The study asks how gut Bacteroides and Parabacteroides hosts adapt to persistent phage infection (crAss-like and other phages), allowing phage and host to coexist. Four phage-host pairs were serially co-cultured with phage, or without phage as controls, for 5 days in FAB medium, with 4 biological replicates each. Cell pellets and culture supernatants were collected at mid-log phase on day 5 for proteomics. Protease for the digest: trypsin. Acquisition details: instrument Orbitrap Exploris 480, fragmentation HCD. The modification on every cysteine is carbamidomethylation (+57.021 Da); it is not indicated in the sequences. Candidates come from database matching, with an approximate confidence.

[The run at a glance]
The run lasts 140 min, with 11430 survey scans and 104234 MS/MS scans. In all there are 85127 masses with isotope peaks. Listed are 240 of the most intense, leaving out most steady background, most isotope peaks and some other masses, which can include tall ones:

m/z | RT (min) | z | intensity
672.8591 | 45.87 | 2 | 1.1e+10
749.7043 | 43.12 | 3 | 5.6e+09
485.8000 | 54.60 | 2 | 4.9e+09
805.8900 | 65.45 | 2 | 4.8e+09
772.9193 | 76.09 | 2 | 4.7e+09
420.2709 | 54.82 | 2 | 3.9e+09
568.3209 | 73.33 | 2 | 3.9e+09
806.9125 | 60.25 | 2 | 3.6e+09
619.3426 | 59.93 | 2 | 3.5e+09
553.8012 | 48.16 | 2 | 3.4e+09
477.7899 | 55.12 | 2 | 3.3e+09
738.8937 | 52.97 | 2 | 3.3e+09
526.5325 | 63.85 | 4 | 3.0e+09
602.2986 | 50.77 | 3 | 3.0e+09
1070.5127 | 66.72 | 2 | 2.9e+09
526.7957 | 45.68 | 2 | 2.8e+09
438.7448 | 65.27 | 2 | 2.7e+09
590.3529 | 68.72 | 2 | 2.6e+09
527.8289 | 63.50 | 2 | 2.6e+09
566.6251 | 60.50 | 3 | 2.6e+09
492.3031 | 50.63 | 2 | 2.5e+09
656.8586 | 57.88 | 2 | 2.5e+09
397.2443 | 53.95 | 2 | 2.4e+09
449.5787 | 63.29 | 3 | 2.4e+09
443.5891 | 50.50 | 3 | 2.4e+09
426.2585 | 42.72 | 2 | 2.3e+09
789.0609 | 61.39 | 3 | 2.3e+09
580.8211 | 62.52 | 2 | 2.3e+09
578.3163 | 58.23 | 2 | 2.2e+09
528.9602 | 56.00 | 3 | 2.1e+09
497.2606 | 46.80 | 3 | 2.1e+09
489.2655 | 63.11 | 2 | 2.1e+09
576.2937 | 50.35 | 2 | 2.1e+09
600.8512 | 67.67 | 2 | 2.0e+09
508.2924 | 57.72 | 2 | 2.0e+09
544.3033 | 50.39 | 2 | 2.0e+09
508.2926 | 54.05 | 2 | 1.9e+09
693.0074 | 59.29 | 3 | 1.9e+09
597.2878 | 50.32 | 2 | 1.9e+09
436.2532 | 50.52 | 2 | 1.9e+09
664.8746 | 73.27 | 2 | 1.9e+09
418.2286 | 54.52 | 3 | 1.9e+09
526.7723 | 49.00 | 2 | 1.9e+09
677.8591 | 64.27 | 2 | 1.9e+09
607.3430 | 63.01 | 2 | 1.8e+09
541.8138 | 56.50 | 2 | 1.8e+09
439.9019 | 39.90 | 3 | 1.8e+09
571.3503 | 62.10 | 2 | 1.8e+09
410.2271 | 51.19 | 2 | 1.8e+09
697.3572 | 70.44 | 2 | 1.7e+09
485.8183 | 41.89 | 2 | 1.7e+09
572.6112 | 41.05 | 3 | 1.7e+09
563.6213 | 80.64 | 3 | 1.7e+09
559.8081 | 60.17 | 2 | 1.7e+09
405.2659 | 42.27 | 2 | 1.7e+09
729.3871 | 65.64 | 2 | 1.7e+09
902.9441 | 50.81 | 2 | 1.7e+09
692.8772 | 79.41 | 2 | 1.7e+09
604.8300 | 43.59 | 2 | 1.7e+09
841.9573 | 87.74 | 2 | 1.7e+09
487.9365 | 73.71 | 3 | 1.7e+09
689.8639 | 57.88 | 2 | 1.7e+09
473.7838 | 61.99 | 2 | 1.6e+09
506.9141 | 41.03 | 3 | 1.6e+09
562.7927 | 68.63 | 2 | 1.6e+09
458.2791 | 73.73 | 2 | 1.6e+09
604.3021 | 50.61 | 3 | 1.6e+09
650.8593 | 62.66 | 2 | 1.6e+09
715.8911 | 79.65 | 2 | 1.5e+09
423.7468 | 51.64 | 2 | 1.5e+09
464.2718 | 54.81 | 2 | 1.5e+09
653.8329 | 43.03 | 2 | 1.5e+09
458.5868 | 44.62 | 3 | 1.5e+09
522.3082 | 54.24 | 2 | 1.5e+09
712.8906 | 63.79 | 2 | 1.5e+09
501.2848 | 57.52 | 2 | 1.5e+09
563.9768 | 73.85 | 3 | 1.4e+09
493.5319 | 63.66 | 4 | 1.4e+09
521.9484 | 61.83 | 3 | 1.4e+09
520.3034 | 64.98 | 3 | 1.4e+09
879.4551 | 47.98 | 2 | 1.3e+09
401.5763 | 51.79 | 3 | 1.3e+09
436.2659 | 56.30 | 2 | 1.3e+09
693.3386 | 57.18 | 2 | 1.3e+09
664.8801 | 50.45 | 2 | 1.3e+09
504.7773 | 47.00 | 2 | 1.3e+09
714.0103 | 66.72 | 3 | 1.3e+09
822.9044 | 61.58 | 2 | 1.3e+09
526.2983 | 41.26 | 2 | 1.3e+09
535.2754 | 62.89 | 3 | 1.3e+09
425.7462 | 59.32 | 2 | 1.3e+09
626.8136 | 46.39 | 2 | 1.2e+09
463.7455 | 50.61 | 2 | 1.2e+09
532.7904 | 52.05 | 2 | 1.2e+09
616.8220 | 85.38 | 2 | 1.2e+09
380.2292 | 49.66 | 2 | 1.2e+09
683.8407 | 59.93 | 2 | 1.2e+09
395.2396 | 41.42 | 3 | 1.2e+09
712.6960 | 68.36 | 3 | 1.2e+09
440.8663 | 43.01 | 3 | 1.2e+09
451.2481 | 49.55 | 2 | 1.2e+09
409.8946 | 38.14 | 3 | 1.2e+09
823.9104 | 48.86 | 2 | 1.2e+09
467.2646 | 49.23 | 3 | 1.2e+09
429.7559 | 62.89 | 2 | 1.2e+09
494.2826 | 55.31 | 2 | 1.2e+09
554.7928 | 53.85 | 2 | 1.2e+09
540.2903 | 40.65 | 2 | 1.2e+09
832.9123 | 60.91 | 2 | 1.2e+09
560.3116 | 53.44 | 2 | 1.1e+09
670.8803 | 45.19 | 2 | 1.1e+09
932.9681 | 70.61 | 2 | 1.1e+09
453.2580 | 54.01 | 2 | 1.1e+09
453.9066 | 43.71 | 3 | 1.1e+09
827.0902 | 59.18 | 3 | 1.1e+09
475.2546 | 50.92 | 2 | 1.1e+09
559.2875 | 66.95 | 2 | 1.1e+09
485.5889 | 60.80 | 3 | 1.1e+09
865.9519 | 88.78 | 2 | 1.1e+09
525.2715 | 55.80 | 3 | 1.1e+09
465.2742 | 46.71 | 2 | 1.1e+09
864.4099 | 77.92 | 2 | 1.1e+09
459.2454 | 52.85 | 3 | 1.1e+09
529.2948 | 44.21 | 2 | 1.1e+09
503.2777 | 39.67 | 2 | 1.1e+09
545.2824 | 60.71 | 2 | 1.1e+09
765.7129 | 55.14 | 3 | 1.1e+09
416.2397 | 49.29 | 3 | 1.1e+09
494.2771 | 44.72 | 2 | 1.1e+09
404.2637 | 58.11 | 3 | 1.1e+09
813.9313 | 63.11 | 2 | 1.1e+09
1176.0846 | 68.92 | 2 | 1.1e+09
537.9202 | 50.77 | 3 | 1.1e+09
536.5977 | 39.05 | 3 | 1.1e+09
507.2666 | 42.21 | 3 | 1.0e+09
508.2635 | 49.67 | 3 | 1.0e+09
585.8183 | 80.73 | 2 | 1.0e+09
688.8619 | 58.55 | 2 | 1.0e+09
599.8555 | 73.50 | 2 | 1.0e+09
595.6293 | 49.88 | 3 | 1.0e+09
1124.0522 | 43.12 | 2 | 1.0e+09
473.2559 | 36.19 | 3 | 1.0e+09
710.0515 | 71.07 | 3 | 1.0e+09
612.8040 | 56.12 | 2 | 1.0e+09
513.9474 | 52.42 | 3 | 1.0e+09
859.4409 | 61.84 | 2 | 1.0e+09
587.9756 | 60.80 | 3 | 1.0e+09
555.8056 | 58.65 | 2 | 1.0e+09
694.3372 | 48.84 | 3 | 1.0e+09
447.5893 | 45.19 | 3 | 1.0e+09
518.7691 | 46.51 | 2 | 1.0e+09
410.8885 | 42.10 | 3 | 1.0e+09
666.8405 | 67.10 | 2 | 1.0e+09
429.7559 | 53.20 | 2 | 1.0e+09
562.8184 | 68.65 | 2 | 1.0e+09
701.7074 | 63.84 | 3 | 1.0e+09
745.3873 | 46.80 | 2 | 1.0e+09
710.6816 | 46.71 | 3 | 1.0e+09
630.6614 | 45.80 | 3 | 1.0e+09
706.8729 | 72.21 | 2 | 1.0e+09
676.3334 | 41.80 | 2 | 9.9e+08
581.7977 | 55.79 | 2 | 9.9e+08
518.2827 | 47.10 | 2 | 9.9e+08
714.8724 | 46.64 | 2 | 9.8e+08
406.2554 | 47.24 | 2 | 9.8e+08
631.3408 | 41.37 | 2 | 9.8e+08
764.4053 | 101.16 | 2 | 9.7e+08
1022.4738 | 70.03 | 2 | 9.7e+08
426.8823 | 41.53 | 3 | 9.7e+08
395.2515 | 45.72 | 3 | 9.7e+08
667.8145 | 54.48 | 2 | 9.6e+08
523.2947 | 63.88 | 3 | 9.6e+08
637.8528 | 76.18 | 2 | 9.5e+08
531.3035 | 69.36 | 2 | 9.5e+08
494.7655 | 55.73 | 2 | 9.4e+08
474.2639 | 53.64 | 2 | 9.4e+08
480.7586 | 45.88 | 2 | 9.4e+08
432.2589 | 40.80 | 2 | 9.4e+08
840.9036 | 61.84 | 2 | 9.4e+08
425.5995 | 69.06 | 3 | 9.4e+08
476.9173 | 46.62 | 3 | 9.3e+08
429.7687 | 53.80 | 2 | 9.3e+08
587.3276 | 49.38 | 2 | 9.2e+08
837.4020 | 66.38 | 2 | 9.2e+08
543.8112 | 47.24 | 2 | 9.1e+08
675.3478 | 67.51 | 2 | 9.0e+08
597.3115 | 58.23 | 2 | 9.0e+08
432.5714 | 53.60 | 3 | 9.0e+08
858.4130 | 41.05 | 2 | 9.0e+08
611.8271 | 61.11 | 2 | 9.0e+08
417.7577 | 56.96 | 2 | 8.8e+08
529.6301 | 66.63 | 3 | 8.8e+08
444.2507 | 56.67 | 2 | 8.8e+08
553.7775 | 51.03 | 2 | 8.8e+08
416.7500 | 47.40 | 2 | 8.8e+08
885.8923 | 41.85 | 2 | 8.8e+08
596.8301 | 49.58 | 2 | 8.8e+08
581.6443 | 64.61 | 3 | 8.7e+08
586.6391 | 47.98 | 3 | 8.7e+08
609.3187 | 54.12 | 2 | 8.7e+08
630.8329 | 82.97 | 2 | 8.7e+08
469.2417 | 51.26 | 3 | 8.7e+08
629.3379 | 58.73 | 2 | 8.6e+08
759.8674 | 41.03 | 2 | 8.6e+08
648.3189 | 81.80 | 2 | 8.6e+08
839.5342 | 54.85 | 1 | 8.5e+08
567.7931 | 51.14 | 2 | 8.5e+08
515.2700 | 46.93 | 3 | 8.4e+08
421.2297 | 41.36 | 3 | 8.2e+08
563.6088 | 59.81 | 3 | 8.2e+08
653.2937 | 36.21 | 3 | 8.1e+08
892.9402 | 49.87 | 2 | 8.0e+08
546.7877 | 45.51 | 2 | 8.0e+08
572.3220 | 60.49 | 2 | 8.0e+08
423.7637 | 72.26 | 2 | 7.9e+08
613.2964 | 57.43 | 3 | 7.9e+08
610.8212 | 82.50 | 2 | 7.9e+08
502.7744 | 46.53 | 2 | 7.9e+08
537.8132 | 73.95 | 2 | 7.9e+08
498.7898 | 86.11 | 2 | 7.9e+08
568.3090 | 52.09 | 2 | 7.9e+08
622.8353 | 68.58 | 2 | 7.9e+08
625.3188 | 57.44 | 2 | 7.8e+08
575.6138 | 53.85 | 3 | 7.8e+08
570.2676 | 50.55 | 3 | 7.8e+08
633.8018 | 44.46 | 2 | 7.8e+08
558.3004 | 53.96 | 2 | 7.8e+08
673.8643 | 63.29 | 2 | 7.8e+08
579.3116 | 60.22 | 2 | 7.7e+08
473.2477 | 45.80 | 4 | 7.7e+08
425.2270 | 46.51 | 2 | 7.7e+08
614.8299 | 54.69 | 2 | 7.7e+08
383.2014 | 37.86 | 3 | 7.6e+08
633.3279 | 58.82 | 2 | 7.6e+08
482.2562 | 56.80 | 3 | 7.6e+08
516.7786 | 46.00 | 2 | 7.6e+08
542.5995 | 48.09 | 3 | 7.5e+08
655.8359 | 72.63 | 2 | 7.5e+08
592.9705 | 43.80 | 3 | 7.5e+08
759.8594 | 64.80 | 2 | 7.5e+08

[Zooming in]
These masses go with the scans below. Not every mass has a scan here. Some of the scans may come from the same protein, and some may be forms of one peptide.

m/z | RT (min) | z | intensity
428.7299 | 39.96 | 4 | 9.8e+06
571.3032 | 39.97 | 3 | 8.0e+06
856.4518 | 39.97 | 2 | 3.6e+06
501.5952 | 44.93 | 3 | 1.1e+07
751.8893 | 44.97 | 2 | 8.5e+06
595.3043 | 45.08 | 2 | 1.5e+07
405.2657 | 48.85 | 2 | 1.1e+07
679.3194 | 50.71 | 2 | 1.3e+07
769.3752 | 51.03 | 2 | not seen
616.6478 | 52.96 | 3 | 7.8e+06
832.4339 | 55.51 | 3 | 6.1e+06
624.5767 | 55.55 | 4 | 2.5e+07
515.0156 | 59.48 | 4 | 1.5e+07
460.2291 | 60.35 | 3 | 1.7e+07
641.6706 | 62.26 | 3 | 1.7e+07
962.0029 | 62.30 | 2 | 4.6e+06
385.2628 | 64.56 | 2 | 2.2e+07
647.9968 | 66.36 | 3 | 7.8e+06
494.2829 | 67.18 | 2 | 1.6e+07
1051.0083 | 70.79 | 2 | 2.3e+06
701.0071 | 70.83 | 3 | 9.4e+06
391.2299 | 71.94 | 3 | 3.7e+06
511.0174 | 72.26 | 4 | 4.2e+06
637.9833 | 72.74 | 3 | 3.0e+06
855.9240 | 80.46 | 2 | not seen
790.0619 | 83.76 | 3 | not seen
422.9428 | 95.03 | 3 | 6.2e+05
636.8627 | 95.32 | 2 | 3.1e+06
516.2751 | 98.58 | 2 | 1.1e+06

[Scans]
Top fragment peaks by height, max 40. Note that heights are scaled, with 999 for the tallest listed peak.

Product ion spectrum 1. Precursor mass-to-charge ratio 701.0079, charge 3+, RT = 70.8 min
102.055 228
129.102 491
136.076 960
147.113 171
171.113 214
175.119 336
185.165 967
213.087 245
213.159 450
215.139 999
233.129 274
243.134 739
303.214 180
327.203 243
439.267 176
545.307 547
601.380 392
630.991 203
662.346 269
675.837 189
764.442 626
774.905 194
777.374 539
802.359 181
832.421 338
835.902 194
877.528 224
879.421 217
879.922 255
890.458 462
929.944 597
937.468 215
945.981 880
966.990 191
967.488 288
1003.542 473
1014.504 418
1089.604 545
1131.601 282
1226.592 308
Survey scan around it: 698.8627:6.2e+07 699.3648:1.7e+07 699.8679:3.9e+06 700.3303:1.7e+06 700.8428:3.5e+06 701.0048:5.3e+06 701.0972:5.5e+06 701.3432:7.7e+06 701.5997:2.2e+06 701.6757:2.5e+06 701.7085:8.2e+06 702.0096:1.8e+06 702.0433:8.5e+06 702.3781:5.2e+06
Fragment annotation:
- y1 +R, 175.12
- y2 +K, 303.21
- y5 +TEE, 662.35
- y6 +D, 777.37
- y7 +I, 890.46
- y8 +L, 1003.54
- y9 +Q, 1131.60
- y13(2+), 835.90
- y14(2+) +S, 879.42
- y15(2+) +T, 929.94
- b2 +LE, 243.13
- a2, 215.14
- immonium E, 102.06
- immonium Y, 136.08
- y14(2+) M+1, 879.92
Proposed sequence: LETSDFNYQLIDTEEKR - 60% or LETSNFDYQLLDTEEKR - 40%
More than one sequence is compatible with the scan.
Protein: DNA polymerase I (polA, A0AAQ0LTH3, Bacteroides intestinalis), if the peptide is right
Probable co-eluting peptide: VINLDKDSEPDIYNAIKR (3+), giving b2 213.16, b3 327.20, y5 601.38, y6 764.44, y7 877.53, b9 1014.50, y9 1089.60, b11 1226.59

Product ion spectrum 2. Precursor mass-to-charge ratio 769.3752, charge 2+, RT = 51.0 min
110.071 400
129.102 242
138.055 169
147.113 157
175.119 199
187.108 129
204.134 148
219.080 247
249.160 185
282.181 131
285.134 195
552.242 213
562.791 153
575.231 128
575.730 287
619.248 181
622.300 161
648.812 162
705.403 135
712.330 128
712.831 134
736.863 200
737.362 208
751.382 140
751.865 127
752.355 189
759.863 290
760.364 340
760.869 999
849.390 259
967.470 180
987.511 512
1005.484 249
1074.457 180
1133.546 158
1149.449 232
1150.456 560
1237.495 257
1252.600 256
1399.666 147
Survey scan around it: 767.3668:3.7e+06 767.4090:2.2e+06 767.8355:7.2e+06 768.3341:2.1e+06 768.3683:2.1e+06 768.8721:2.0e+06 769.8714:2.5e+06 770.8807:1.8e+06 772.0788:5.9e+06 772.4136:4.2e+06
Fragment annotation:
- y1 +R, 175.12
- y7, 849.39
- y9 +GV, 1005.48
- y10 +Q, 1133.55
- y11-18(2+), 622.30
- a2, 249.16
- precursor-18(2+), 760.36
- precursor-17(2+), 760.87
Proposed sequence: YIQQGVLESSEER - 90%
Protein: Radical SAM superfamily protein (BILFYP9_04555, A0A6N2XCJ4, Bacteroides intestinalis)

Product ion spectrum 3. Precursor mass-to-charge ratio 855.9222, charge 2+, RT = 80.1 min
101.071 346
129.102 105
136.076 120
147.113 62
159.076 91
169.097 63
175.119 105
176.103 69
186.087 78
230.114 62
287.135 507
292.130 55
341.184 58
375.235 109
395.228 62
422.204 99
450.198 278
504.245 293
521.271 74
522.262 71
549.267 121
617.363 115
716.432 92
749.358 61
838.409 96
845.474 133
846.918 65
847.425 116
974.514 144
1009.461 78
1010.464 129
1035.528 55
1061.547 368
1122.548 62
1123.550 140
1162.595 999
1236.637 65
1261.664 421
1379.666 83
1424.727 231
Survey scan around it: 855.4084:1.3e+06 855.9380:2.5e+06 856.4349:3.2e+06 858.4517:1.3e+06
Fragment annotation:
- y1 +R, 175.12
- y3 +SL, 375.24
- y5 +LE, 617.36
- y6 +V, 716.43
- y7 +E, 845.47
- y8 +E, 974.51
- y9 +S, 1061.55
- y10 +T, 1162.60
- y11 +V, 1261.66
- y12 +Y, 1424.73
- b2 +TG, 159.08
- b3 +Q, 287.14
- b4 +Y, 450.20
- b5 +V, 549.27
- a4, 422.20
- a5, 521.27
- precursor-18(2+), 846.92
- precursor-17(2+), 847.43
- internal GQ, 186.09
- internal QY, 292.13
- immonium Q, 101.07
- immonium Y, 136.08
Proposed sequence: TGQYVTSEEVLESLR - 90%
Protein: DNA polymerase I (polA, A0AAQ0LTH3, Bacteroides intestinalis)

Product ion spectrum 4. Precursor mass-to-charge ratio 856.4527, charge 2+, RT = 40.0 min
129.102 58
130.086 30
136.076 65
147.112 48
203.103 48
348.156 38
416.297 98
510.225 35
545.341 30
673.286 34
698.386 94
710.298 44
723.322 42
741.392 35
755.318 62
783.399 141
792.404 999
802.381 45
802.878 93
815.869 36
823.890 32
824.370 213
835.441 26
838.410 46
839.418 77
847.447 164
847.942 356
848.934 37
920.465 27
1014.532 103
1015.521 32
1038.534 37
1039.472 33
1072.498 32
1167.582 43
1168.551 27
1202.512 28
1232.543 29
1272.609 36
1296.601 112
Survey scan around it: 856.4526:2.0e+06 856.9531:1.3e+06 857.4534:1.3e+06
Fragment annotation:
- y1 +K, 147.11
- y3 +LR, 416.30
- y4 +E, 545.34
- y8, 1014.53
- y10 +EE, 1272.61
- b6, 698.39
- b9 +PNE, 1038.53
- b10 +E, 1167.58
- b11 +E, 1296.60
- b13(2+) +LR, 783.40
- y1-18, 129.10
- y1-17, 130.09
- precursor-18(2+), 847.45
- precursor-17(2+), 847.94
Proposed sequence: ALVREEPNEEELRK - 90%
Protein: DNA polymerase I (polA, A0AAQ0LTH3, Bacteroides intestinalis)

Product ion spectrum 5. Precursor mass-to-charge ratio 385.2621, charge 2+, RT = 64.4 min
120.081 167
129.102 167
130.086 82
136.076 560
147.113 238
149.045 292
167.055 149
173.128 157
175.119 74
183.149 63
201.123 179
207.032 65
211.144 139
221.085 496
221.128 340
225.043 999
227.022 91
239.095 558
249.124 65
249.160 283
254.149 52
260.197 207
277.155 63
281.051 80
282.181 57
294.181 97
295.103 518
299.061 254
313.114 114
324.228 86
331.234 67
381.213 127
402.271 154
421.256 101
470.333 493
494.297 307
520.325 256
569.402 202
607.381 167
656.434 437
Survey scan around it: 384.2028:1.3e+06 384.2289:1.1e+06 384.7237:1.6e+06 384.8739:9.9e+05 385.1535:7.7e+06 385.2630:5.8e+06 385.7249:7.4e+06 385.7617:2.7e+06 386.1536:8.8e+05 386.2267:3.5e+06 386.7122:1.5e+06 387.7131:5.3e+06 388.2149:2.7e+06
Fragment annotation:
- y1 +K, 147.11
- y2 +I, 260.20
- y4 +PI, 470.33
- y5 +V, 569.40
- y6 +S, 656.43
- b2 +LS, 201.12
- y1-18, 129.10
- y1-17, 130.09
- b3-18, 282.18
- a2, 173.13
- internal PII, 324.23
Proposed sequence: LSVPIIK - 99%
Protein: DNA polymerase I (polA, A0AAQ0LTH3, Bacteroides intestinalis)

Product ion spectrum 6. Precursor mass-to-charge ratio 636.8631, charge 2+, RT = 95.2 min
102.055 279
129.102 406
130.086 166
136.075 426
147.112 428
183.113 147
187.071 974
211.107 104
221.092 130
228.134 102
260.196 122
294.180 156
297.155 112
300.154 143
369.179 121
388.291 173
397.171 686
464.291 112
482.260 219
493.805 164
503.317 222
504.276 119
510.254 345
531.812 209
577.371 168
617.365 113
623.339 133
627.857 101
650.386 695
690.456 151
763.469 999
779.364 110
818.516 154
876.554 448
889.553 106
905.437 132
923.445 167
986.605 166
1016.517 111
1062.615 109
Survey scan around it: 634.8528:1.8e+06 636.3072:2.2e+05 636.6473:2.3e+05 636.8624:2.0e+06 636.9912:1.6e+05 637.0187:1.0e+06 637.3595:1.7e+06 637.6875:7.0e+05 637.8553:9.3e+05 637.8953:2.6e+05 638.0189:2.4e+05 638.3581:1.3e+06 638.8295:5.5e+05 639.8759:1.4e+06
Fragment annotation:
- y1 +K, 147.11
- y2 +L, 260.20
- y3 +K, 388.29
- y4 +D, 503.32
- y5 +F, 650.39
- y6 +L, 763.47
- y7 +I, 876.55
- y9 +GE, 1062.62
- y9(2+), 531.81
- b2 +(pyro)-QV, 211.11
- b4 +GE, 397.17
- b5 +I, 510.25
- b6 +L, 623.34
- y1-18, 129.10
- y1-17, 130.09
- a2, 183.11
- a4, 369.18
- a5, 482.26
- precursor-18(2+), 627.86
- internal GE, 187.07
- internal GEI, 300.15
- immonium E, 102.06
Proposed sequence: (pyro)-QVGEILFDKLK - 99%
Protein: DNA polymerase I (polA, A0AAQ0LTH3, Bacteroides intestinalis)
Probable co-eluting peptide: YGLGSKDTTPAQIIAVFK (3+), giving b2 221.09, y2 294.18, y5 577.37, y6 690.46, y7 818.52, y8 889.55, b9 923.45, y9 986.61

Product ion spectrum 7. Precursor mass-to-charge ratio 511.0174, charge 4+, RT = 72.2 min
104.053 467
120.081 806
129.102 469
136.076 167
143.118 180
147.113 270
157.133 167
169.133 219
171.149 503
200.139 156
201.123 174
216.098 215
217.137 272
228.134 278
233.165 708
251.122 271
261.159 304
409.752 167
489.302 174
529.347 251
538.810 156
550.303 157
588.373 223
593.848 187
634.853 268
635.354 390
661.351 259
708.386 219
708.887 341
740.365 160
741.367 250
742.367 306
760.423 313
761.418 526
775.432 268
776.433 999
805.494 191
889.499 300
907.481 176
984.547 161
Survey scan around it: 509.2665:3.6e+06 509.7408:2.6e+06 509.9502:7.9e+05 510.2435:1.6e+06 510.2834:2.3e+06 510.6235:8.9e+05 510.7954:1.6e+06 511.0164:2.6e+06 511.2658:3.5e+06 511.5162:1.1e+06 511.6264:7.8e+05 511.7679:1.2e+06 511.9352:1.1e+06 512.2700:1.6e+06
Fragment annotation:
- y1 +K, 147.11
- y4 +DKV, 489.30
- y5 +V, 588.37
- y7 +GM, 776.43
- y11(2+), 593.85
- y1-18, 129.10
- a2, 171.15
- immonium M, 104.05
Proposed sequence: VVEHECTPSILGMVDKVK - 90%
Protein: Large ribosomal subunit protein uL30 (rpmD, A0A139L2S0, Bacteroides intestinalis)

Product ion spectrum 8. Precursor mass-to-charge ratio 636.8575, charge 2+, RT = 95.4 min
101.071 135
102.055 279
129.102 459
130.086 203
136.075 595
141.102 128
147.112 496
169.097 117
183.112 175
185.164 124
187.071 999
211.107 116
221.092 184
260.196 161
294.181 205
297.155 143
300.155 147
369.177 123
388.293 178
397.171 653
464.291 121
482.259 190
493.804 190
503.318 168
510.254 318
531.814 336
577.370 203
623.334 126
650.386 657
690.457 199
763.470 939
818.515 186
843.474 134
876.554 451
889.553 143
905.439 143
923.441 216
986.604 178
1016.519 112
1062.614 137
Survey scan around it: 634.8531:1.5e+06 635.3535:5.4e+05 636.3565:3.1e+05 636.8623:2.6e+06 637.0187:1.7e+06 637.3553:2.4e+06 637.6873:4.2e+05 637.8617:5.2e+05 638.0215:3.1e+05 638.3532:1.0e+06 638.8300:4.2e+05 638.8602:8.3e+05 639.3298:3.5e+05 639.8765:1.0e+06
Same precursor as scan 6 and at about the same time. The peaks in common include scan 6's y2, y3, y4, y5, y6, y7, y9 and y9(2+).
Fragment annotation:
- y1 +K, 147.11
- y2 +L, 260.20
- y3 +K, 388.29
- y4 +D, 503.32
- y5 +F, 650.39
- y6 +L, 763.47
- y7 +I, 876.55
- y9 +GE, 1062.61
- y9(2+), 531.81
- b2 +(pyro)-QV, 211.11
- b4 +GE, 397.17
- b5 +I, 510.25
- b6 +L, 623.33
- y1-18, 129.10
- y1-17, 130.09
- a2, 183.11
- a4, 369.18
- a5, 482.26
- internal GE, 187.07
- internal GEI, 300.16
- immonium Q, 101.07
- immonium E, 102.06
Proposed sequence: (pyro)-QVGEILFDKLK - 90%
Protein: DNA polymerase I (polA, A0AAQ0LTH3, Bacteroides intestinalis)
Probable co-eluting peptide: YGLGSKDTTPAQIIAVFK (3+), giving b2 221.09, y2 294.18, y5 577.37, y6 690.46, y7 818.52, y8 889.55, b9 923.44, y9 986.60

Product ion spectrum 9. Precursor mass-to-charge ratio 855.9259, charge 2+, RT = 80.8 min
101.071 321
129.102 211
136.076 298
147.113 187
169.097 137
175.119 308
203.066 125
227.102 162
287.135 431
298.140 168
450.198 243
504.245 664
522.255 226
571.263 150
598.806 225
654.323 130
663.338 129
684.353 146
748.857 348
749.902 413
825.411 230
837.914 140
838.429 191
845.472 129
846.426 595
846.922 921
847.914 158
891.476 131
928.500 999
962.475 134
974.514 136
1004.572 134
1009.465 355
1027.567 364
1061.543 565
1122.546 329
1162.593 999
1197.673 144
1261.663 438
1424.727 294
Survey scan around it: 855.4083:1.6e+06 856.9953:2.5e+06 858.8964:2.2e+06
Same precursor as scan 3. Shared peaks include that scan's b4, y1, y7, y8, y9, y10, y11 and y12.
Fragment annotation:
- y1 +R, 175.12
- y7, 845.47
- y8 +E, 974.51
- y9 +S, 1061.54
- y10 +T, 1162.59
- y11 +V, 1261.66
- y12 +Y, 1424.73
- b3 +TGQ, 287.14
- b4 +Y, 450.20
- precursor-18(2+), 846.92
- immonium Q, 101.07
- immonium Y, 136.08
Proposed sequence: TGQYVTSEEVLESLR - 90%
Protein: DNA polymerase I (polA, A0AAQ0LTH3, Bacteroides intestinalis)

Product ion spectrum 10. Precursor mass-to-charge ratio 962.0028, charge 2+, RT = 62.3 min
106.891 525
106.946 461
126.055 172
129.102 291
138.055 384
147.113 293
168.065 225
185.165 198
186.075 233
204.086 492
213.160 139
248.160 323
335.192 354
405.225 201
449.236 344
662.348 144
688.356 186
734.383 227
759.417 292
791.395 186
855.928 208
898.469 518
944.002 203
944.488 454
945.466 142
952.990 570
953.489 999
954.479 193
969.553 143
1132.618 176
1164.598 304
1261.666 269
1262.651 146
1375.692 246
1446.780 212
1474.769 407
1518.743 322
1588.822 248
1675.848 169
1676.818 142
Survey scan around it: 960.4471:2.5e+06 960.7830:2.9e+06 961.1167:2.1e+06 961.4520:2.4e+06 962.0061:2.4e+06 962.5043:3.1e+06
Fragment annotation:
- y1 +K, 147.11
- y2 +T, 248.16
- y3 +S, 335.19
- y4 +N, 449.24
- y6 +NV, 662.35
- y7 +E, 791.40
- y10 +PLY, 1164.60
- y12(2+) +FR, 734.38
- y14(2+) +NE, 855.93
- b2 +IV, 213.16
- b6, 759.42
- b8 +PL, 969.55
- b9 +Y, 1132.62
- b10 +E, 1261.67
- b11 +N, 1375.69
- b11(2+), 688.36
- b12 +V, 1474.77
- b13 +N, 1588.82
- b14 +S, 1675.85
- y1-18, 129.10
- a2, 185.17
- a12, 1446.78
- precursor-18(2+), 952.99
- precursor-17(2+), 953.49
Proposed sequence: IVNEFRPLYENVNSTK - 99%
Protein: DNA polymerase I (polA, A0AAQ0LTH3, Bacteroides intestinalis)

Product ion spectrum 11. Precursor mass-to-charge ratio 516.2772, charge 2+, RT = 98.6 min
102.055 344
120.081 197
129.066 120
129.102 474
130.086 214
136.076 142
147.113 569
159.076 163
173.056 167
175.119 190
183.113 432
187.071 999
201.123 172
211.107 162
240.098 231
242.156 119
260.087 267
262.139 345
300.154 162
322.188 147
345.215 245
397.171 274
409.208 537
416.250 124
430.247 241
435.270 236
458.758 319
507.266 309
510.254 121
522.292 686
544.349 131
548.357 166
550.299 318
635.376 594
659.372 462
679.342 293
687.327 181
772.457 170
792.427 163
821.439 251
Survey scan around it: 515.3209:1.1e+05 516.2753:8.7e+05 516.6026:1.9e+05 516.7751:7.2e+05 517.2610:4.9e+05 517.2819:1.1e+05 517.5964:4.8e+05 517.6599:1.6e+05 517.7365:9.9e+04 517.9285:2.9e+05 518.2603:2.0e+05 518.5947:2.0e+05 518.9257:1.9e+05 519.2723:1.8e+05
Compared with scan 8, the neutral mass is about 241.16 Da lighter. Recurring here: that scan's b2, b4, b5 and y1. Shifted by that mass: scan 8's y9 to 821.44 (y7 here).
Fragment annotation:
- y1 +K, 147.11
- y2 +D, 262.14
- y3 +F, 409.21
- y4 +L, 522.29
- y5 +I, 635.38
- y7 +GE, 821.44
- b2 +(pyro)-QV, 211.11
- b4 +GE, 397.17
- b5 +I, 510.25
- y1-18, 129.10
- y1-17, 130.09
- a2, 183.11
- precursor-18(2+), 507.27
- internal GE-28, 159.08
- internal GE, 187.07
- internal GEI, 300.15
- immonium E, 102.06
- immonium F, 120.08
Proposed sequence: (pyro)-QVGEILFDK - 90%
Protein: DNA polymerase I (polA, A0AAQ0LTH3, Bacteroides intestinalis)

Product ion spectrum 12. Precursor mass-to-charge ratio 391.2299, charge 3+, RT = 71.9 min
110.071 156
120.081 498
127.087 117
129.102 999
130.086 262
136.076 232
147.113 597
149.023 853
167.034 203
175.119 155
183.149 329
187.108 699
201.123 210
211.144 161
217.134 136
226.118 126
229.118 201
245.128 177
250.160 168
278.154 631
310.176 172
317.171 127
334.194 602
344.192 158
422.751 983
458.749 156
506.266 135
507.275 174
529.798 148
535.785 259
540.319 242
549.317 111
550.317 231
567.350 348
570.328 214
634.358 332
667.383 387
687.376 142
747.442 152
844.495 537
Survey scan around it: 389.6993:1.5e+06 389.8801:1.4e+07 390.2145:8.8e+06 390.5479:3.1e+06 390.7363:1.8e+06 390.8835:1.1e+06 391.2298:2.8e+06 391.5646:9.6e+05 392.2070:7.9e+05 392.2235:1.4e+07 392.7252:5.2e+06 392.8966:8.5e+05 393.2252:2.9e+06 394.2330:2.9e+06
Fragment annotation:
- y1 +K, 147.11
- y2 +M, 278.15
- y4 +LD, 506.27
- y5 +K, 634.36
- y6 +I, 747.44
- y7 +P, 844.50
- y7(2+), 422.75
- y9(2+) +DV, 529.80
- b2 +ID, 229.12
- y1-18, 129.10
- y1-17, 130.09
- b3-18, 310.18
- a2, 201.12
- internal PIKLD, 567.35
Proposed sequence: IDVPIKLDMK - 99%
Protein: DNA polymerase I (polA, A0AAQ0LTH3, Bacteroides intestinalis)

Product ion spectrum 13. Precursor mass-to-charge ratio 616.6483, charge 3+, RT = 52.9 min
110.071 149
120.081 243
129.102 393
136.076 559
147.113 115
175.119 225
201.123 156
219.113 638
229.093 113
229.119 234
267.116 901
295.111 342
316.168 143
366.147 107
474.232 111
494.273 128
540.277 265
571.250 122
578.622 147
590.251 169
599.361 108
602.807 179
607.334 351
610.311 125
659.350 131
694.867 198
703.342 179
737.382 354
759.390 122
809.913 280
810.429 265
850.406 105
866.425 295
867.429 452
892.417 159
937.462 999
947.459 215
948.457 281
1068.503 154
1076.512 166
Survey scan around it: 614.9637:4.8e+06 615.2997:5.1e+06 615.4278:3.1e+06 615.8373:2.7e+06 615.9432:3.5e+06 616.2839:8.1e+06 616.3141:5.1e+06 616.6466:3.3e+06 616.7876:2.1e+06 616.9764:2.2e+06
Fragment annotation:
- y1 +R, 175.12
- y4 +FTA, 494.27
- y5(2+) +H, 316.17
- y8 +TSE, 948.46
- y9 +Q, 1076.51
- y10(2+) +K, 602.81
- y11(2+) +L, 659.35
- y12(2+) +A, 694.87
- y13(2+) +E, 759.39
- y14(2+) +T, 809.91
- y14(3+), 540.28
- y15(2+) +D, 867.43
- y15(3+), 578.62
- b2 +ID, 229.12
- a2, 201.12
- precursor-18(3+), 610.31
- immonium H, 110.07
- immonium F, 120.08
Proposed sequence: IDTEALKQTSEHFTAR via the M+1 peak - 99%
Protein: DNA polymerase I (polA, A0AAQ0LTH3, Bacteroides intestinalis)

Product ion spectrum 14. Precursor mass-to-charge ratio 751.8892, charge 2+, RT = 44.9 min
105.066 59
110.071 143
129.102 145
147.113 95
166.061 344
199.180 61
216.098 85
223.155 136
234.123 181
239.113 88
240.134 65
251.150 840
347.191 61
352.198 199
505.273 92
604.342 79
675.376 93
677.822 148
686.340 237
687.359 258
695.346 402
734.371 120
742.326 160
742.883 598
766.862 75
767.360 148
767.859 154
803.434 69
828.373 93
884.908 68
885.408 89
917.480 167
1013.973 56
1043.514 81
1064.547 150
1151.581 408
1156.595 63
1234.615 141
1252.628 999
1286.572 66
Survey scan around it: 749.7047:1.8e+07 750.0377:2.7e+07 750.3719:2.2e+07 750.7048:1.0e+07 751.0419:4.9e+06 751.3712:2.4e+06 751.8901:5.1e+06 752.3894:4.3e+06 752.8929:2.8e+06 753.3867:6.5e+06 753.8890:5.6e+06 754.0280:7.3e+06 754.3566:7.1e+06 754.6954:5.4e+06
Fragment annotation:
- y5, 505.27
- y6 +V, 604.34
- y7 +A, 675.38
- y8 +Q, 803.43
- y9 +N, 917.48
- y10 +F, 1064.55
- y11 +S, 1151.58
- y12 +T, 1252.63
- y13(2+) +H, 695.35
- b2 +IH, 251.15
- b3 +T, 352.20
- y12-18, 1234.62
- y13-18(2+), 686.34
- a2, 223.16
- precursor-18(2+), 742.88
- internal HT, 239.11
- immonium H, 110.07
Proposed sequence: IHTSFNQAVTATGR - 99%
Protein: DNA polymerase I (polA, A0AAQ0LTH3, Bacteroides intestinalis)

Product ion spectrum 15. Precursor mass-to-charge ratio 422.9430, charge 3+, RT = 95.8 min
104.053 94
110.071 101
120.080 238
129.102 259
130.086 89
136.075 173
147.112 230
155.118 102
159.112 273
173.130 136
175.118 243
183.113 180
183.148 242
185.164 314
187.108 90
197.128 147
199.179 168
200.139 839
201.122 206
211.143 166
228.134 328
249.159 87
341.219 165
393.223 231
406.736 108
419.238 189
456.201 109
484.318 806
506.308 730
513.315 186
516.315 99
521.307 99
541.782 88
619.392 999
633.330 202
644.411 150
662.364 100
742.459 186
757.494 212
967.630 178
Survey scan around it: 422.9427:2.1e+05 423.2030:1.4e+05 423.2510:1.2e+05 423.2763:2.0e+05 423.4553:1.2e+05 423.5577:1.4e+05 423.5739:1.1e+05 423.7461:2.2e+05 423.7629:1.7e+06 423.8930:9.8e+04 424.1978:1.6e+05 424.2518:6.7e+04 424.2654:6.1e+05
Relative to scan 5, the neutral mass is about 497.30 Da heavier. Shared peaks include scan 5's b2. Moved by the same mass: that scan's y1 to 644.41 (y5 here), y2 to 757.49 (y6 here), y4 to 967.63 (y8 here).
Fragment annotation:
- y1 +R, 175.12
- y4 +DII, 516.32
- y5 +K, 644.41
- y6 +I, 757.49
- y8 +PI, 967.63
- y8(2+), 484.32
- b2 +LS, 201.12
- b2-18, 183.11
- a2, 173.13
Proposed sequence: LSVPIIKDIIR - 99%
Protein: DNA polymerase I (polA, A0AAQ0LTH3, Bacteroides intestinalis)
Probable co-eluting peptide: NLILFAR (2+), giving b2 228.13, b3 341.22, y3 393.22, y4 506.31, y5 619.39

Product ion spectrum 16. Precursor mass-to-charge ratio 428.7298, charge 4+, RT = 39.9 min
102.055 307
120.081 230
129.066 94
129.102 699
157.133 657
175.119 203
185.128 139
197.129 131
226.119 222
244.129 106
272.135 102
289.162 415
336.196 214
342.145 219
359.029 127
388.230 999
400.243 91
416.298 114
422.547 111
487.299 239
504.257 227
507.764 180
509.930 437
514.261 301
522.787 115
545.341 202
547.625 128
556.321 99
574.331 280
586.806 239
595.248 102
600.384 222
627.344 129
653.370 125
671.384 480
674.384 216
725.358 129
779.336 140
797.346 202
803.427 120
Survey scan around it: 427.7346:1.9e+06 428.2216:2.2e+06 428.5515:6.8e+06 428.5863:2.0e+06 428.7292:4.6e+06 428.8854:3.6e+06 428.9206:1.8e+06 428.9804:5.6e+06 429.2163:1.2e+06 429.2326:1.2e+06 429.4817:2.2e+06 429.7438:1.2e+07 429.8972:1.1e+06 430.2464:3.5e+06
Fragment annotation:
- y3 +LRK, 416.30
- y4 +E, 545.34
- y5 +E, 674.38
- y6 +E, 803.43
- y8(2+) +PN, 507.76
- y12(3+), 509.93
- y13(3+) +L, 547.63
- b2 +AL, 185.13
- y1-18, 129.10
- a2, 157.13
- internal VREE, 514.26
- immonium E, 102.06
Proposed sequence: ALVREEPNEEELRK - 99%
Protein: DNA polymerase I (polA, A0AAQ0LTH3, Bacteroides intestinalis)

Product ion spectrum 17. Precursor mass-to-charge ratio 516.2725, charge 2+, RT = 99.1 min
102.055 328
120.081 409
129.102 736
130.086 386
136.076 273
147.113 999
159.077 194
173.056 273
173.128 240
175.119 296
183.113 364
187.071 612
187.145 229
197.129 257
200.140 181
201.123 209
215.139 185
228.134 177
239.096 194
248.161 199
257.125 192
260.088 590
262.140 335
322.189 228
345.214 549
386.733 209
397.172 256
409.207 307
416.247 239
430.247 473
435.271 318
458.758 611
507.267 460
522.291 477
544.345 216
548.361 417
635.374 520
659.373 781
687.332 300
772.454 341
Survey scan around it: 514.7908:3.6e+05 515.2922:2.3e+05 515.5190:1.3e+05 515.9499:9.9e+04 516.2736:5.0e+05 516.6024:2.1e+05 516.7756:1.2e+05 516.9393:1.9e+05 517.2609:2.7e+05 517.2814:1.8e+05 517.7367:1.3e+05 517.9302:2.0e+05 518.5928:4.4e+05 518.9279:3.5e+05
Same precursor as scan 11 and at about the same time. Recurring here: scan 11's b4, y1, y2, y3, y4 and y5.
Fragment annotation:
- y1 +K, 147.11
- y2 +D, 262.14
- y3 +F, 409.21
- y4 +L, 522.29
- y5 +I, 635.37
- b4, 397.17
- y1-18, 129.10
- y1-17, 130.09
- a2, 183.11
- precursor-18(2+), 507.27
- immonium E, 102.06
- immonium F, 120.08
Proposed sequence: (pyro)-QVGEILFDK - 99%
Protein: DNA polymerase I (polA, A0AAQ0LTH3, Bacteroides intestinalis)

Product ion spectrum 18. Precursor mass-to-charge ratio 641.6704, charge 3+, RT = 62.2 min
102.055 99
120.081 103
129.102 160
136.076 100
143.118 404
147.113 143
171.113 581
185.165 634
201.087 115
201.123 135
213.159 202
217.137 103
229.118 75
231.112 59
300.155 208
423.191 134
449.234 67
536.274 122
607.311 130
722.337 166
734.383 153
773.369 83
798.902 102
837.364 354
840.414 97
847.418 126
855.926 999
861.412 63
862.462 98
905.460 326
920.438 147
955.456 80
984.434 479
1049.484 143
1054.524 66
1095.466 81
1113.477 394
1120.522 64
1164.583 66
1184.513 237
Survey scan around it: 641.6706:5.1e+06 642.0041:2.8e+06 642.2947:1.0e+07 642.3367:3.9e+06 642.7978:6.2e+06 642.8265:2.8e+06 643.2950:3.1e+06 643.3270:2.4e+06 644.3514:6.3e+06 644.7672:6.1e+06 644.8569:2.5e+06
The same neutral mass as scan 10, in a different charge state and at about the same time. The peaks in common include scan 10's b2, y1, y4, y10, y12(2+) and y14(2+).
Fragment annotation:
- y1 +K, 147.11
- y4 +NST, 449.23
- y10, 1164.58
- y12(2+) +FR, 734.38
- y13(2+) +E, 798.90
- y14(2+) +N, 855.93
- y15(2+) +V, 905.46
- b2 +IV, 213.16
- y1-18, 129.10
- y14-17(2+), 847.42
- a2, 185.17
- immonium E, 102.06
- immonium F, 120.08
- immonium Y, 136.08
Proposed sequence: IVNEFRPLYENVNSTK - 90%
Protein: DNA polymerase I (polA, A0AAQ0LTH3, Bacteroides intestinalis)
Probable co-eluting peptide: VAEFDDALM(ox)EK (2+), giving b2 171.11, b3 300.16, y3 423.19, y4 536.27, y5 607.31, y6 722.34, y7 837.36, y8 984.43, y9 1113.48, y10 1184.51

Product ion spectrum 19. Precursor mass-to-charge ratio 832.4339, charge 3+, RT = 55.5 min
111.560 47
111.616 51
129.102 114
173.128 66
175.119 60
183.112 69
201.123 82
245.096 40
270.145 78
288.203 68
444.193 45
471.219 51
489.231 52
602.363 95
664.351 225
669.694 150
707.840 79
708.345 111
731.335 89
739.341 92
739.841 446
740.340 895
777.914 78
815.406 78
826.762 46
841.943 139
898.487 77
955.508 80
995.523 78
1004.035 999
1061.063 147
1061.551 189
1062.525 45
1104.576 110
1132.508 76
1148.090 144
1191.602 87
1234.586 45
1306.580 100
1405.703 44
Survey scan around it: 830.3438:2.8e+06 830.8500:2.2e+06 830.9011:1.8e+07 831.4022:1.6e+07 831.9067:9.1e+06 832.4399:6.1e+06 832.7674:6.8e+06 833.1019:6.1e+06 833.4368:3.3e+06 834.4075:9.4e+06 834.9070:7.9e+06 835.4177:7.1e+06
Fragment annotation:
- y1 +R, 175.12
- y2 +I, 288.20
- y5 +GKE, 602.36
- y11(2+), 664.35
- y13(2+) +NI, 777.91
- y14(2+) +Q, 841.94
- y15(2+) +L, 898.49
- y16(2+) +N, 955.51
- y17(2+) +P, 1004.04
- y18(2+) +N, 1061.06
- y19(2+) +S, 1104.58
- y20(2+) +S, 1148.09
- y21(2+) +S, 1191.60
- b2 +LS, 201.12
- b5 +SSN, 489.23
- y17-17(2+), 995.52
- b2-18, 183.11
- b3-18, 270.15
- b5-18, 471.22
- a2, 173.13
- precursor-17(3+), 826.76
Proposed sequence: LSSSNPNLQNIPIRDEDGKEIR - 99%
Protein: DNA polymerase I (polA, A0AAQ0LTH3, Bacteroides intestinalis)

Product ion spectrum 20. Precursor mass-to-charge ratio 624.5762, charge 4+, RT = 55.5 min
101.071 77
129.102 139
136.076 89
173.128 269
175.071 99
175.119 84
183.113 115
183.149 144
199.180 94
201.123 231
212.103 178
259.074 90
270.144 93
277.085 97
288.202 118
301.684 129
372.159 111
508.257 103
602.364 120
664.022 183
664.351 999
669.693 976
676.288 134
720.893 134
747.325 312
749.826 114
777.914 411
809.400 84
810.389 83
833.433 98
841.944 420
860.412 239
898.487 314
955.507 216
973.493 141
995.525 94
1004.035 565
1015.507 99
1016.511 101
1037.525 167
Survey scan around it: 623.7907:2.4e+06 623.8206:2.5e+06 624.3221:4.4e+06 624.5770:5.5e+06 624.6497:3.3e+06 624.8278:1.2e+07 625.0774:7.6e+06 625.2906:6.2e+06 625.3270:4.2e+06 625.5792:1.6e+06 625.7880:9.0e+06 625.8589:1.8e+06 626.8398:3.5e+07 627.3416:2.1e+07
The same neutral mass as scan 19, in a different charge state and at about the same time. Recurring here: that scan's y2, y5, y11(2+), y13(2+), y14(2+), y15(2+), y16(2+) and y17(2+).
Fragment annotation:
- y1 +R, 175.12
- y2 +I, 288.20
- y5 +GKE, 602.36
- y5(2+), 301.68
- y11(2+), 664.35
- y12(2+) +I, 720.89
- y13(2+) +N, 777.91
- y14(2+) +Q, 841.94
- y15(2+) +L, 898.49
- y16(2+) +N, 955.51
- y17(2+) +P, 1004.04
- y17(3+), 669.69
- b2 +LS, 201.12
- y14-17(2+), 833.43
- y17-17(2+), 995.53
- b2-18, 183.11
- b3-18, 270.14
- a2, 173.13
- internal SS, 175.07
- internal NP, 212.10
- immonium Q, 101.07
Proposed sequence: LSSSNPNLQNIPIRDEDGKEIR - 99%
Protein: DNA polymerase I (polA, A0AAQ0LTH3, Bacteroides intestinalis)
Probable co-eluting peptide: EM(ox)ILAEDAEGR (2+), giving b2 277.09, y6 676.29, y7 747.33, y8 860.41, y9 973.49

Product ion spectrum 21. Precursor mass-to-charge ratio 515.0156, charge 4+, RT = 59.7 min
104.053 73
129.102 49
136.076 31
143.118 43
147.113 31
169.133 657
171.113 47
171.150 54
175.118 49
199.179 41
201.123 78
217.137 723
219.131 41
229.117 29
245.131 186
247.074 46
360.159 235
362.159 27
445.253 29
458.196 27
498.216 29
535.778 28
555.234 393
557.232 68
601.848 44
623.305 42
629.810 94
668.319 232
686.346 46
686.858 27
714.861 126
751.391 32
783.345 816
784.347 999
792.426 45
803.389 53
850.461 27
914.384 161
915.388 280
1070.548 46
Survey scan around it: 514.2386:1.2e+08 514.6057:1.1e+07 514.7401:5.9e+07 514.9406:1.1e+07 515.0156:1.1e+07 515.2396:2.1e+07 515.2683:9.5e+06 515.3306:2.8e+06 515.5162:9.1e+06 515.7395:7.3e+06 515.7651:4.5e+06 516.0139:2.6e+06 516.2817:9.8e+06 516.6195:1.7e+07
Compared with scan 7, the neutral mass is about 15.99 Da heavier. Shared peaks include scan 7's y1. Shifted by that mass, divided by the ion's charge: scan 7's y7 to 792.43, y11(2+) to 601.85.
Fragment annotation:
- y1 +K, 147.11
- y7, 792.43
- y11(2+), 601.85
- y1-18, 129.10
- a2, 171.15
- immonium M, 104.05
Proposed sequence: VVEHECTPSILGM(ox)VDKVK - 60% or another sequence or form - 40%
Protein: Large ribosomal subunit protein uL30 (rpmD, A0A139L2S0, Bacteroides intestinalis), if the peptide is right
Probable co-eluting peptide: LMDIGCYR (2+), giving y1 175.12, b2 245.13, b3 360.16, y3 498.22, y4 555.23, y5 668.32, y6 783.35, y7 914.38

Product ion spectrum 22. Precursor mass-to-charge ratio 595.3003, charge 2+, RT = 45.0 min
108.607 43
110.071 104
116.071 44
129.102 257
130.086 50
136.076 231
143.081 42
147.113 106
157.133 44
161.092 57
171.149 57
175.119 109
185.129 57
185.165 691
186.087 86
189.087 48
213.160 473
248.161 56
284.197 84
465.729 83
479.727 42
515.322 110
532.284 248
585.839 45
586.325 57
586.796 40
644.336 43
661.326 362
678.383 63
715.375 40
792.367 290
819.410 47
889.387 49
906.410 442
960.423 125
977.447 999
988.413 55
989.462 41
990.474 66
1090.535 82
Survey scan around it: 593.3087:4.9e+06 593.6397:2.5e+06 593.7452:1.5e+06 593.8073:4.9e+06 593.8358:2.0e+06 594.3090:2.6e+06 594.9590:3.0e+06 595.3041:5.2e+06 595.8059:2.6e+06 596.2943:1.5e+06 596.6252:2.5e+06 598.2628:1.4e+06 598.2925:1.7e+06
Fragment annotation:
- y1 +R, 175.12
- y5, 532.28
- y6 +E, 661.33
- y7 +M, 792.37
- y8 +N, 906.41
- y9 +A, 977.45
- y10 +L, 1090.54
- b2 +VL, 213.16
- b3 +A, 284.20
- y8-17, 889.39
- y9-17, 960.42
- a2, 185.17
- precursor-17(2+), 586.80
- internal LA-28, 157.13
- internal LA, 185.13
- internal AN, 186.09
Proposed sequence: VLANMESNGVR - 90%
Protein: DNA polymerase I (polA, A0AAQ0LTH3, Bacteroides intestinalis)

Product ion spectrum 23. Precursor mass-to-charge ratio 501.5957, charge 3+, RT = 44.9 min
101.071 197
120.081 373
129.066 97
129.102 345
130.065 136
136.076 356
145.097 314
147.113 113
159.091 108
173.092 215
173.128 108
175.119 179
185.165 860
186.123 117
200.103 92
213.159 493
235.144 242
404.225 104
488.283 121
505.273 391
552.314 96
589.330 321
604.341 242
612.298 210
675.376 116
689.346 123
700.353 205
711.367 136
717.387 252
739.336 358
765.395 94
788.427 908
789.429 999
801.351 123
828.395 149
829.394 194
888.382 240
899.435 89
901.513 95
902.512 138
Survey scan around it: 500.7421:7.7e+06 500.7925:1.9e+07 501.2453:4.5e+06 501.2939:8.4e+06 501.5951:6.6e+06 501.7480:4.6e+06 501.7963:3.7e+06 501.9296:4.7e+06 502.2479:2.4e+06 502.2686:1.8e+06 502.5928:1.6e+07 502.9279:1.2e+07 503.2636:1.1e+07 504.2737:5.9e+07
Same neutral mass as scan 14, in a different charge state and at about the same time. Recurring here: that scan's y5, y6 and y7.
Fragment annotation:
- y1 +R, 175.12
- y4 +ATG, 404.23
- y5 +T, 505.27
- y6 +V, 604.34
- y7 +A, 675.38
- b7, 828.40
- b8 +A, 899.44
- immonium Q, 101.07
- immonium F, 120.08
Proposed sequence: IHTSFNQAVTATGR - 90%
Protein: DNA polymerase I (polA, A0AAQ0LTH3, Bacteroides intestinalis)
Probable co-eluting peptide: VLAQTAIER (2+), giving b2 213.16, y4 488.28, y5 589.33, y6 717.39, y7 788.43, y8 901.51

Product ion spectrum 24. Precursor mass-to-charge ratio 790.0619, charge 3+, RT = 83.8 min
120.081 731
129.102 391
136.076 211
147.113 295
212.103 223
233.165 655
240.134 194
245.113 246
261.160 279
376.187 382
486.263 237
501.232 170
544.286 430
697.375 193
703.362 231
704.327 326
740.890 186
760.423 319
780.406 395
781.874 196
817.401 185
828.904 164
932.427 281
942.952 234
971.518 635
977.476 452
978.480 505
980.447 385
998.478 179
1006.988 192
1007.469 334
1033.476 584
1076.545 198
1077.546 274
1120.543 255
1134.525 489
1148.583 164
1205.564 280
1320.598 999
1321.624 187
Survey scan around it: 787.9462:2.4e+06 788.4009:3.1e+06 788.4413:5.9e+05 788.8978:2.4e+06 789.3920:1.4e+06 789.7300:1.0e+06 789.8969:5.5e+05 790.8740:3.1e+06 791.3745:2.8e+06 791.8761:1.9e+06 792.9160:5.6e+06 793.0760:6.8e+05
Fragment annotation: none
Proposed sequence: no confident match
Seems to contain ions of: FLDATTDICPNWK (2+), giving y1 147.11, b2 261.16, b3 376.19, y4 544.29, y6 817.40, y7 932.43, y8 1033.48, y9 1134.53, y10 1205.56, y11 1320.60

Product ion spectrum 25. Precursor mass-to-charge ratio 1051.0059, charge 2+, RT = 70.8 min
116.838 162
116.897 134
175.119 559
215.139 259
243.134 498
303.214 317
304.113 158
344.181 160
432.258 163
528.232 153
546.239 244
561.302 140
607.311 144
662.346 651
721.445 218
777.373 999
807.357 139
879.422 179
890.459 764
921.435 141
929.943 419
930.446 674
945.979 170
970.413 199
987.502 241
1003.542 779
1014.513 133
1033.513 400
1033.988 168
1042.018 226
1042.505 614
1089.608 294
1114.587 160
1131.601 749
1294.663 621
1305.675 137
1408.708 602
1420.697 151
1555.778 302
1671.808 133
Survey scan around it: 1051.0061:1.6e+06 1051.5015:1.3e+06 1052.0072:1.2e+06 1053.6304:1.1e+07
Fragment annotation:
- y1 +R, 175.12
- y2 +K, 303.21
- y3 +E, 432.26
- y4 +E, 561.30
- y5 +T, 662.35
- y6 +D, 777.37
- y7 +I, 890.46
- y8 +L, 1003.54
- y9 +Q, 1131.60
- y10 +Y, 1294.66
- y11 +N, 1408.71
- y12 +F, 1555.78
- y14(2+) +SD, 879.42
- y15(2+) +T, 929.94
- b2 +LE, 243.13
- b3 +T, 344.18
- b5 +SD, 546.24
- b7 +FN, 807.36
- b8 +Y, 970.41
- y15-17(2+), 921.44
- b5-18, 528.23
- a2, 215.14
- internal TSD, 304.11
- y15(2+) M+1, 930.45
Proposed sequence: LETSDFNYQLIDTEEKR - 99%
Protein: DNA polymerase I (polA, A0AAQ0LTH3, Bacteroides intestinalis)

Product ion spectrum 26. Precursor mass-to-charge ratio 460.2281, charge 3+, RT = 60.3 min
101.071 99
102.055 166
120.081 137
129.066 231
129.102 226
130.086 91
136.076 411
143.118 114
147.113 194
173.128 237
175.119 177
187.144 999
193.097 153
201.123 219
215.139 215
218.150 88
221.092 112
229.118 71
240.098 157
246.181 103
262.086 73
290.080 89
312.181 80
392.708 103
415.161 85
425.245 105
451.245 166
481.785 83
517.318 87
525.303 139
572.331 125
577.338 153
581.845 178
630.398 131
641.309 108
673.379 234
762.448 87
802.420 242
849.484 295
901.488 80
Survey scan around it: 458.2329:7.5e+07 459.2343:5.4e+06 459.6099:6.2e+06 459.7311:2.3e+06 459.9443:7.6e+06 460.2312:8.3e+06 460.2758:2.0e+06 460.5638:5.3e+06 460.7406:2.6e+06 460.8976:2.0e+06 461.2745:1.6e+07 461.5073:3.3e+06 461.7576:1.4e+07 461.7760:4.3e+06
Fragment annotation:
- y1 +R, 175.12
- y2 +H, 312.18
- y4 +IF, 572.33
- y5 +T, 673.38
- y6 +E, 802.42
- y7 +V, 901.49
- y7(2+), 451.25
- y6-18(2+), 392.71
- b2-18, 240.10
- a1, 102.06
- immonium Q, 101.07
- immonium F, 120.08
- immonium Y, 136.08
Proposed sequence: EQGYVETIFHR - 99%
Protein: DNA polymerase I (polA, A0AAQ0LTH3, Bacteroides intestinalis)

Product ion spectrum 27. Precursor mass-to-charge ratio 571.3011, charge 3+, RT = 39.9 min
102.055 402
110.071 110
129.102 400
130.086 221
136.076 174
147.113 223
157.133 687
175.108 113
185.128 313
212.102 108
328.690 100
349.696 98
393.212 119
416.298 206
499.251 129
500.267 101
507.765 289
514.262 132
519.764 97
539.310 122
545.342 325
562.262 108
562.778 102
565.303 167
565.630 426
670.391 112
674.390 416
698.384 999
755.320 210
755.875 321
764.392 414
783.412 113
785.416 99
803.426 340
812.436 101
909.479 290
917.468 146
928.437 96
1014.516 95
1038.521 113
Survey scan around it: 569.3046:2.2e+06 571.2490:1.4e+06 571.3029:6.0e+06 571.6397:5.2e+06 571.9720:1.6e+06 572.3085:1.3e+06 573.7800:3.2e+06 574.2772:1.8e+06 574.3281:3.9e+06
Same neutral mass as scan 16, at another charge and at about the same time. Shared peaks include that scan's b2, y3, y4, y5, y6 and y8(2+).
Fragment annotation:
- y1 +K, 147.11
- y3 +LR, 416.30
- y4 +E, 545.34
- y5 +E, 674.39
- y6 +E, 803.43
- y7 +N, 917.47
- y8 +P, 1014.52
- y8(2+), 507.77
- y12(2+), 764.39
- b2 +AL, 185.13
- b6, 698.38
- b6(2+), 349.70
- b8 +PN, 909.48
- b9 +E, 1038.52
- b9(2+), 519.76
- y1-18, 129.10
- y1-17, 130.09
- y5-18(2+), 328.69
- y6-18, 785.42
- y6-18(2+), 393.21
- y8-17(2+), 499.25
- y12-17(2+), 755.88
- a2, 157.13
- a6, 670.39
- precursor-18(3+), 565.30
- precursor-17(3+), 565.63
- internal PN, 212.10
- internal VREE, 514.26
- immonium E, 102.06
Proposed sequence: ALVREEPNEEELRK - 90%
Protein: DNA polymerase I (polA, A0AAQ0LTH3, Bacteroides intestinalis)

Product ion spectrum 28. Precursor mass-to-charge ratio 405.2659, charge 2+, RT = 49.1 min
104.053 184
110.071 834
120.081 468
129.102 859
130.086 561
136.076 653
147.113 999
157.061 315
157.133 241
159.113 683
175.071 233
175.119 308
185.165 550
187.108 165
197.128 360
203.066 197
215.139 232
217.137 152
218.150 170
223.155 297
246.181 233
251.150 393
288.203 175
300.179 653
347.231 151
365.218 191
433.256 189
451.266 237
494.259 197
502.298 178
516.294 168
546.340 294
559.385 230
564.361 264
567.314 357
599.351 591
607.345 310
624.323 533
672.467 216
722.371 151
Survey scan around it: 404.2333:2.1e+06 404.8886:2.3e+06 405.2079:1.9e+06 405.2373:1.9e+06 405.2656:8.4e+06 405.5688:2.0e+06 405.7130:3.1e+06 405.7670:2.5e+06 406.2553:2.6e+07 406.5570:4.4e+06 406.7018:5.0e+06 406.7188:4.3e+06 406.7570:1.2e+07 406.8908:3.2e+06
Fragment annotation:
- y1 +K, 147.11
- y2 +V, 246.18
- y5 +VTI, 559.39
- y6 +L, 672.47
- b2 +HL, 251.15
- b4 +VT, 451.27
- y1-18, 129.10
- y1-17, 130.09
- b4-18, 433.26
- b5-18, 546.34
- a2, 223.16
- immonium H, 110.07
Proposed sequence: HLVTIVK - 99%
Protein: Large ribosomal subunit protein uL30 (rpmD, A0A139L2S0, Bacteroides intestinalis)

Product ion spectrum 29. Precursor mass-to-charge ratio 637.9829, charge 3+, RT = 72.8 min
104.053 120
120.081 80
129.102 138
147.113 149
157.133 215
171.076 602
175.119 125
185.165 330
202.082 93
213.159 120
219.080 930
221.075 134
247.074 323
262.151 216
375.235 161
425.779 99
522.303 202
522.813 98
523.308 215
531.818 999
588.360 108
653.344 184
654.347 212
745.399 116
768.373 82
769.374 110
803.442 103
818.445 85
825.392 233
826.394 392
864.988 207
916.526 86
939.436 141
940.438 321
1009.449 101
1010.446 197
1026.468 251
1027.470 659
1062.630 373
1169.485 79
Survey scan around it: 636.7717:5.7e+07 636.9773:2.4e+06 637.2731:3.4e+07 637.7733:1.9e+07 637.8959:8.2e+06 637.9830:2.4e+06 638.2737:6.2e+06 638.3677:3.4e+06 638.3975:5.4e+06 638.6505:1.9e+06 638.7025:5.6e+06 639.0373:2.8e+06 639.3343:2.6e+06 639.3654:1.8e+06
Fragment annotation:
- y1 +R, 175.12
- y7, 745.40
- immonium F, 120.08
Proposed sequence: ENPSHIGVAFDPAGPTFR - 60% or another sequence or form - 40%
Protein: DNA polymerase I (polA, A0AAQ0LTH3, Bacteroides intestinalis), if the peptide is right
Probable co-eluting peptide: DMSNGDMFLSR (2+), giving b2 247.07, y2 262.15, y3 375.24, y4 522.30, y5 653.34, y6 768.37, y7 825.39, y8 939.44, y9 1026.47

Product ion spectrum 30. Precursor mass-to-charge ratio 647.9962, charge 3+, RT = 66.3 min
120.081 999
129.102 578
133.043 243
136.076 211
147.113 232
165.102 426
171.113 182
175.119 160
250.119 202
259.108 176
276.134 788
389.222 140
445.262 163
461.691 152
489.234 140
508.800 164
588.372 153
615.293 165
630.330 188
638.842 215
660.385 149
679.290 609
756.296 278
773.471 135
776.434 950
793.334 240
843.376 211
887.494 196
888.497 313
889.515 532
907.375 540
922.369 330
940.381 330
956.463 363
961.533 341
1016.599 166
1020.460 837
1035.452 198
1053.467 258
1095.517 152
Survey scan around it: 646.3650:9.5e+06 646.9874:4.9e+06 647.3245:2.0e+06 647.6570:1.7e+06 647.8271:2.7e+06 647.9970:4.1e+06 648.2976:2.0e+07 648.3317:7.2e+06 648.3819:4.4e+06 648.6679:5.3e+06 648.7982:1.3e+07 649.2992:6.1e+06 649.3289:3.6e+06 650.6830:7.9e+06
Relative to scan 7, the neutral mass is about 99.07 Da lighter. Recurring here: that scan's y1, y5 and y7.
Fragment annotation:
- y1 +K, 147.11
- y5, 588.37
- y7 +GM, 776.43
- y8 +L, 889.52
- y8(2+), 445.26
- b6, 756.30
- b8 +PS, 940.38
- b9 +I, 1053.47
- y1-18, 129.10
- b8-18, 922.37
- b8-18(2+), 461.69
- b9-18, 1035.45
- immonium C(cam), 133.04
Proposed sequence: VEHECTPSILGMVDKVK - 90%
Protein: Large ribosomal subunit protein uL30 (rpmD, A0A139L2S0, Bacteroides intestinalis)

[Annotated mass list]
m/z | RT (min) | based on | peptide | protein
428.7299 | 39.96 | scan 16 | ALVREEPNEEELRK | polA
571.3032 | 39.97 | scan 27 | ALVREEPNEEELRK | polA
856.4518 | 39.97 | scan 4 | ALVREEPNEEELRK | polA
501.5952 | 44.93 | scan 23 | IHTSFNQAVTATGR | polA
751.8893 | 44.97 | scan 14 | IHTSFNQAVTATGR | polA
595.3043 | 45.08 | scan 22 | VLANMESNGVR | polA
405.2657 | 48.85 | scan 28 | HLVTIVK | rpmD
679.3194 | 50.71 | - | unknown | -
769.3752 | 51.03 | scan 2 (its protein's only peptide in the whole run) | YIQQGVLESSEER | Radical SAM superfamily protein (A0A6N2XCJ4) (rests on one peptide)
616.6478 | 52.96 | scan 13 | IDTEALKQTSEHFTAR via the M+1 peak | polA
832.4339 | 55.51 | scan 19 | LSSSNPNLQNIPIRDEDGKEIR | polA
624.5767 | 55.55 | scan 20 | LSSSNPNLQNIPIRDEDGKEIR | polA
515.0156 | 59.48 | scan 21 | VVEHECTPSILGM(ox)VDKVK (uncertain) | rpmD, if the peptide is right
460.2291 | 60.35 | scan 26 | EQGYVETIFHR | polA
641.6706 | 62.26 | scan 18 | IVNEFRPLYENVNSTK | polA
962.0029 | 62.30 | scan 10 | IVNEFRPLYENVNSTK | polA
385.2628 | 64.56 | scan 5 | LSVPIIK | polA
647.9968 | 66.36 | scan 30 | VEHECTPSILGMVDKVK | rpmD
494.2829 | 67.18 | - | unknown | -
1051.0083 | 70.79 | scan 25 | LETSDFNYQLIDTEEKR | polA
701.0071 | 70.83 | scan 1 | LETSDFNYQLIDTEEKR (uncertain) | polA, if the peptide is right
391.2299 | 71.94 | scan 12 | IDVPIKLDMK | polA
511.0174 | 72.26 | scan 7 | VVEHECTPSILGMVDKVK | rpmD
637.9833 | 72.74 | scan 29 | ENPSHIGVAFDPAGPTFR (uncertain) | polA, if the peptide is right
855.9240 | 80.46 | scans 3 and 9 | TGQYVTSEEVLESLR | polA
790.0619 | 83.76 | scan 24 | unknown | -
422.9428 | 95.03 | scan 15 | LSVPIIKDIIR | polA
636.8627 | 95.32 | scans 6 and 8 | (pyro)-QVGEILFDKLK | polA
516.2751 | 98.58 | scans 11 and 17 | (pyro)-QVGEILFDK | polA

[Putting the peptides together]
- Scans 3, 4, 5, 6, 8, 9, 10, 11, 12, 13, 14, 15, 16, 17, 18, 19, 20, 22, 23, 25, 26 and 27: 14 peptides of DNA polymerase I (polA, A0AAQ0LTH3, Bacteroides intestinalis). These scans cover residues 90-100, 251-274, 342-358, 414-429, 548-574, 597-607, 617-631, 668-703 and 824-834 of its 941 residues. Scans 1 and 29 may belong here too.
- Scans 7, 28 and 30: 3 peptides of Large ribosomal subunit protein uL30 (rpmD, A0A139L2S0, Bacteroides intestinalis). These scans cover residues 45-69 of its 69 residues. Scan 21 may belong here too.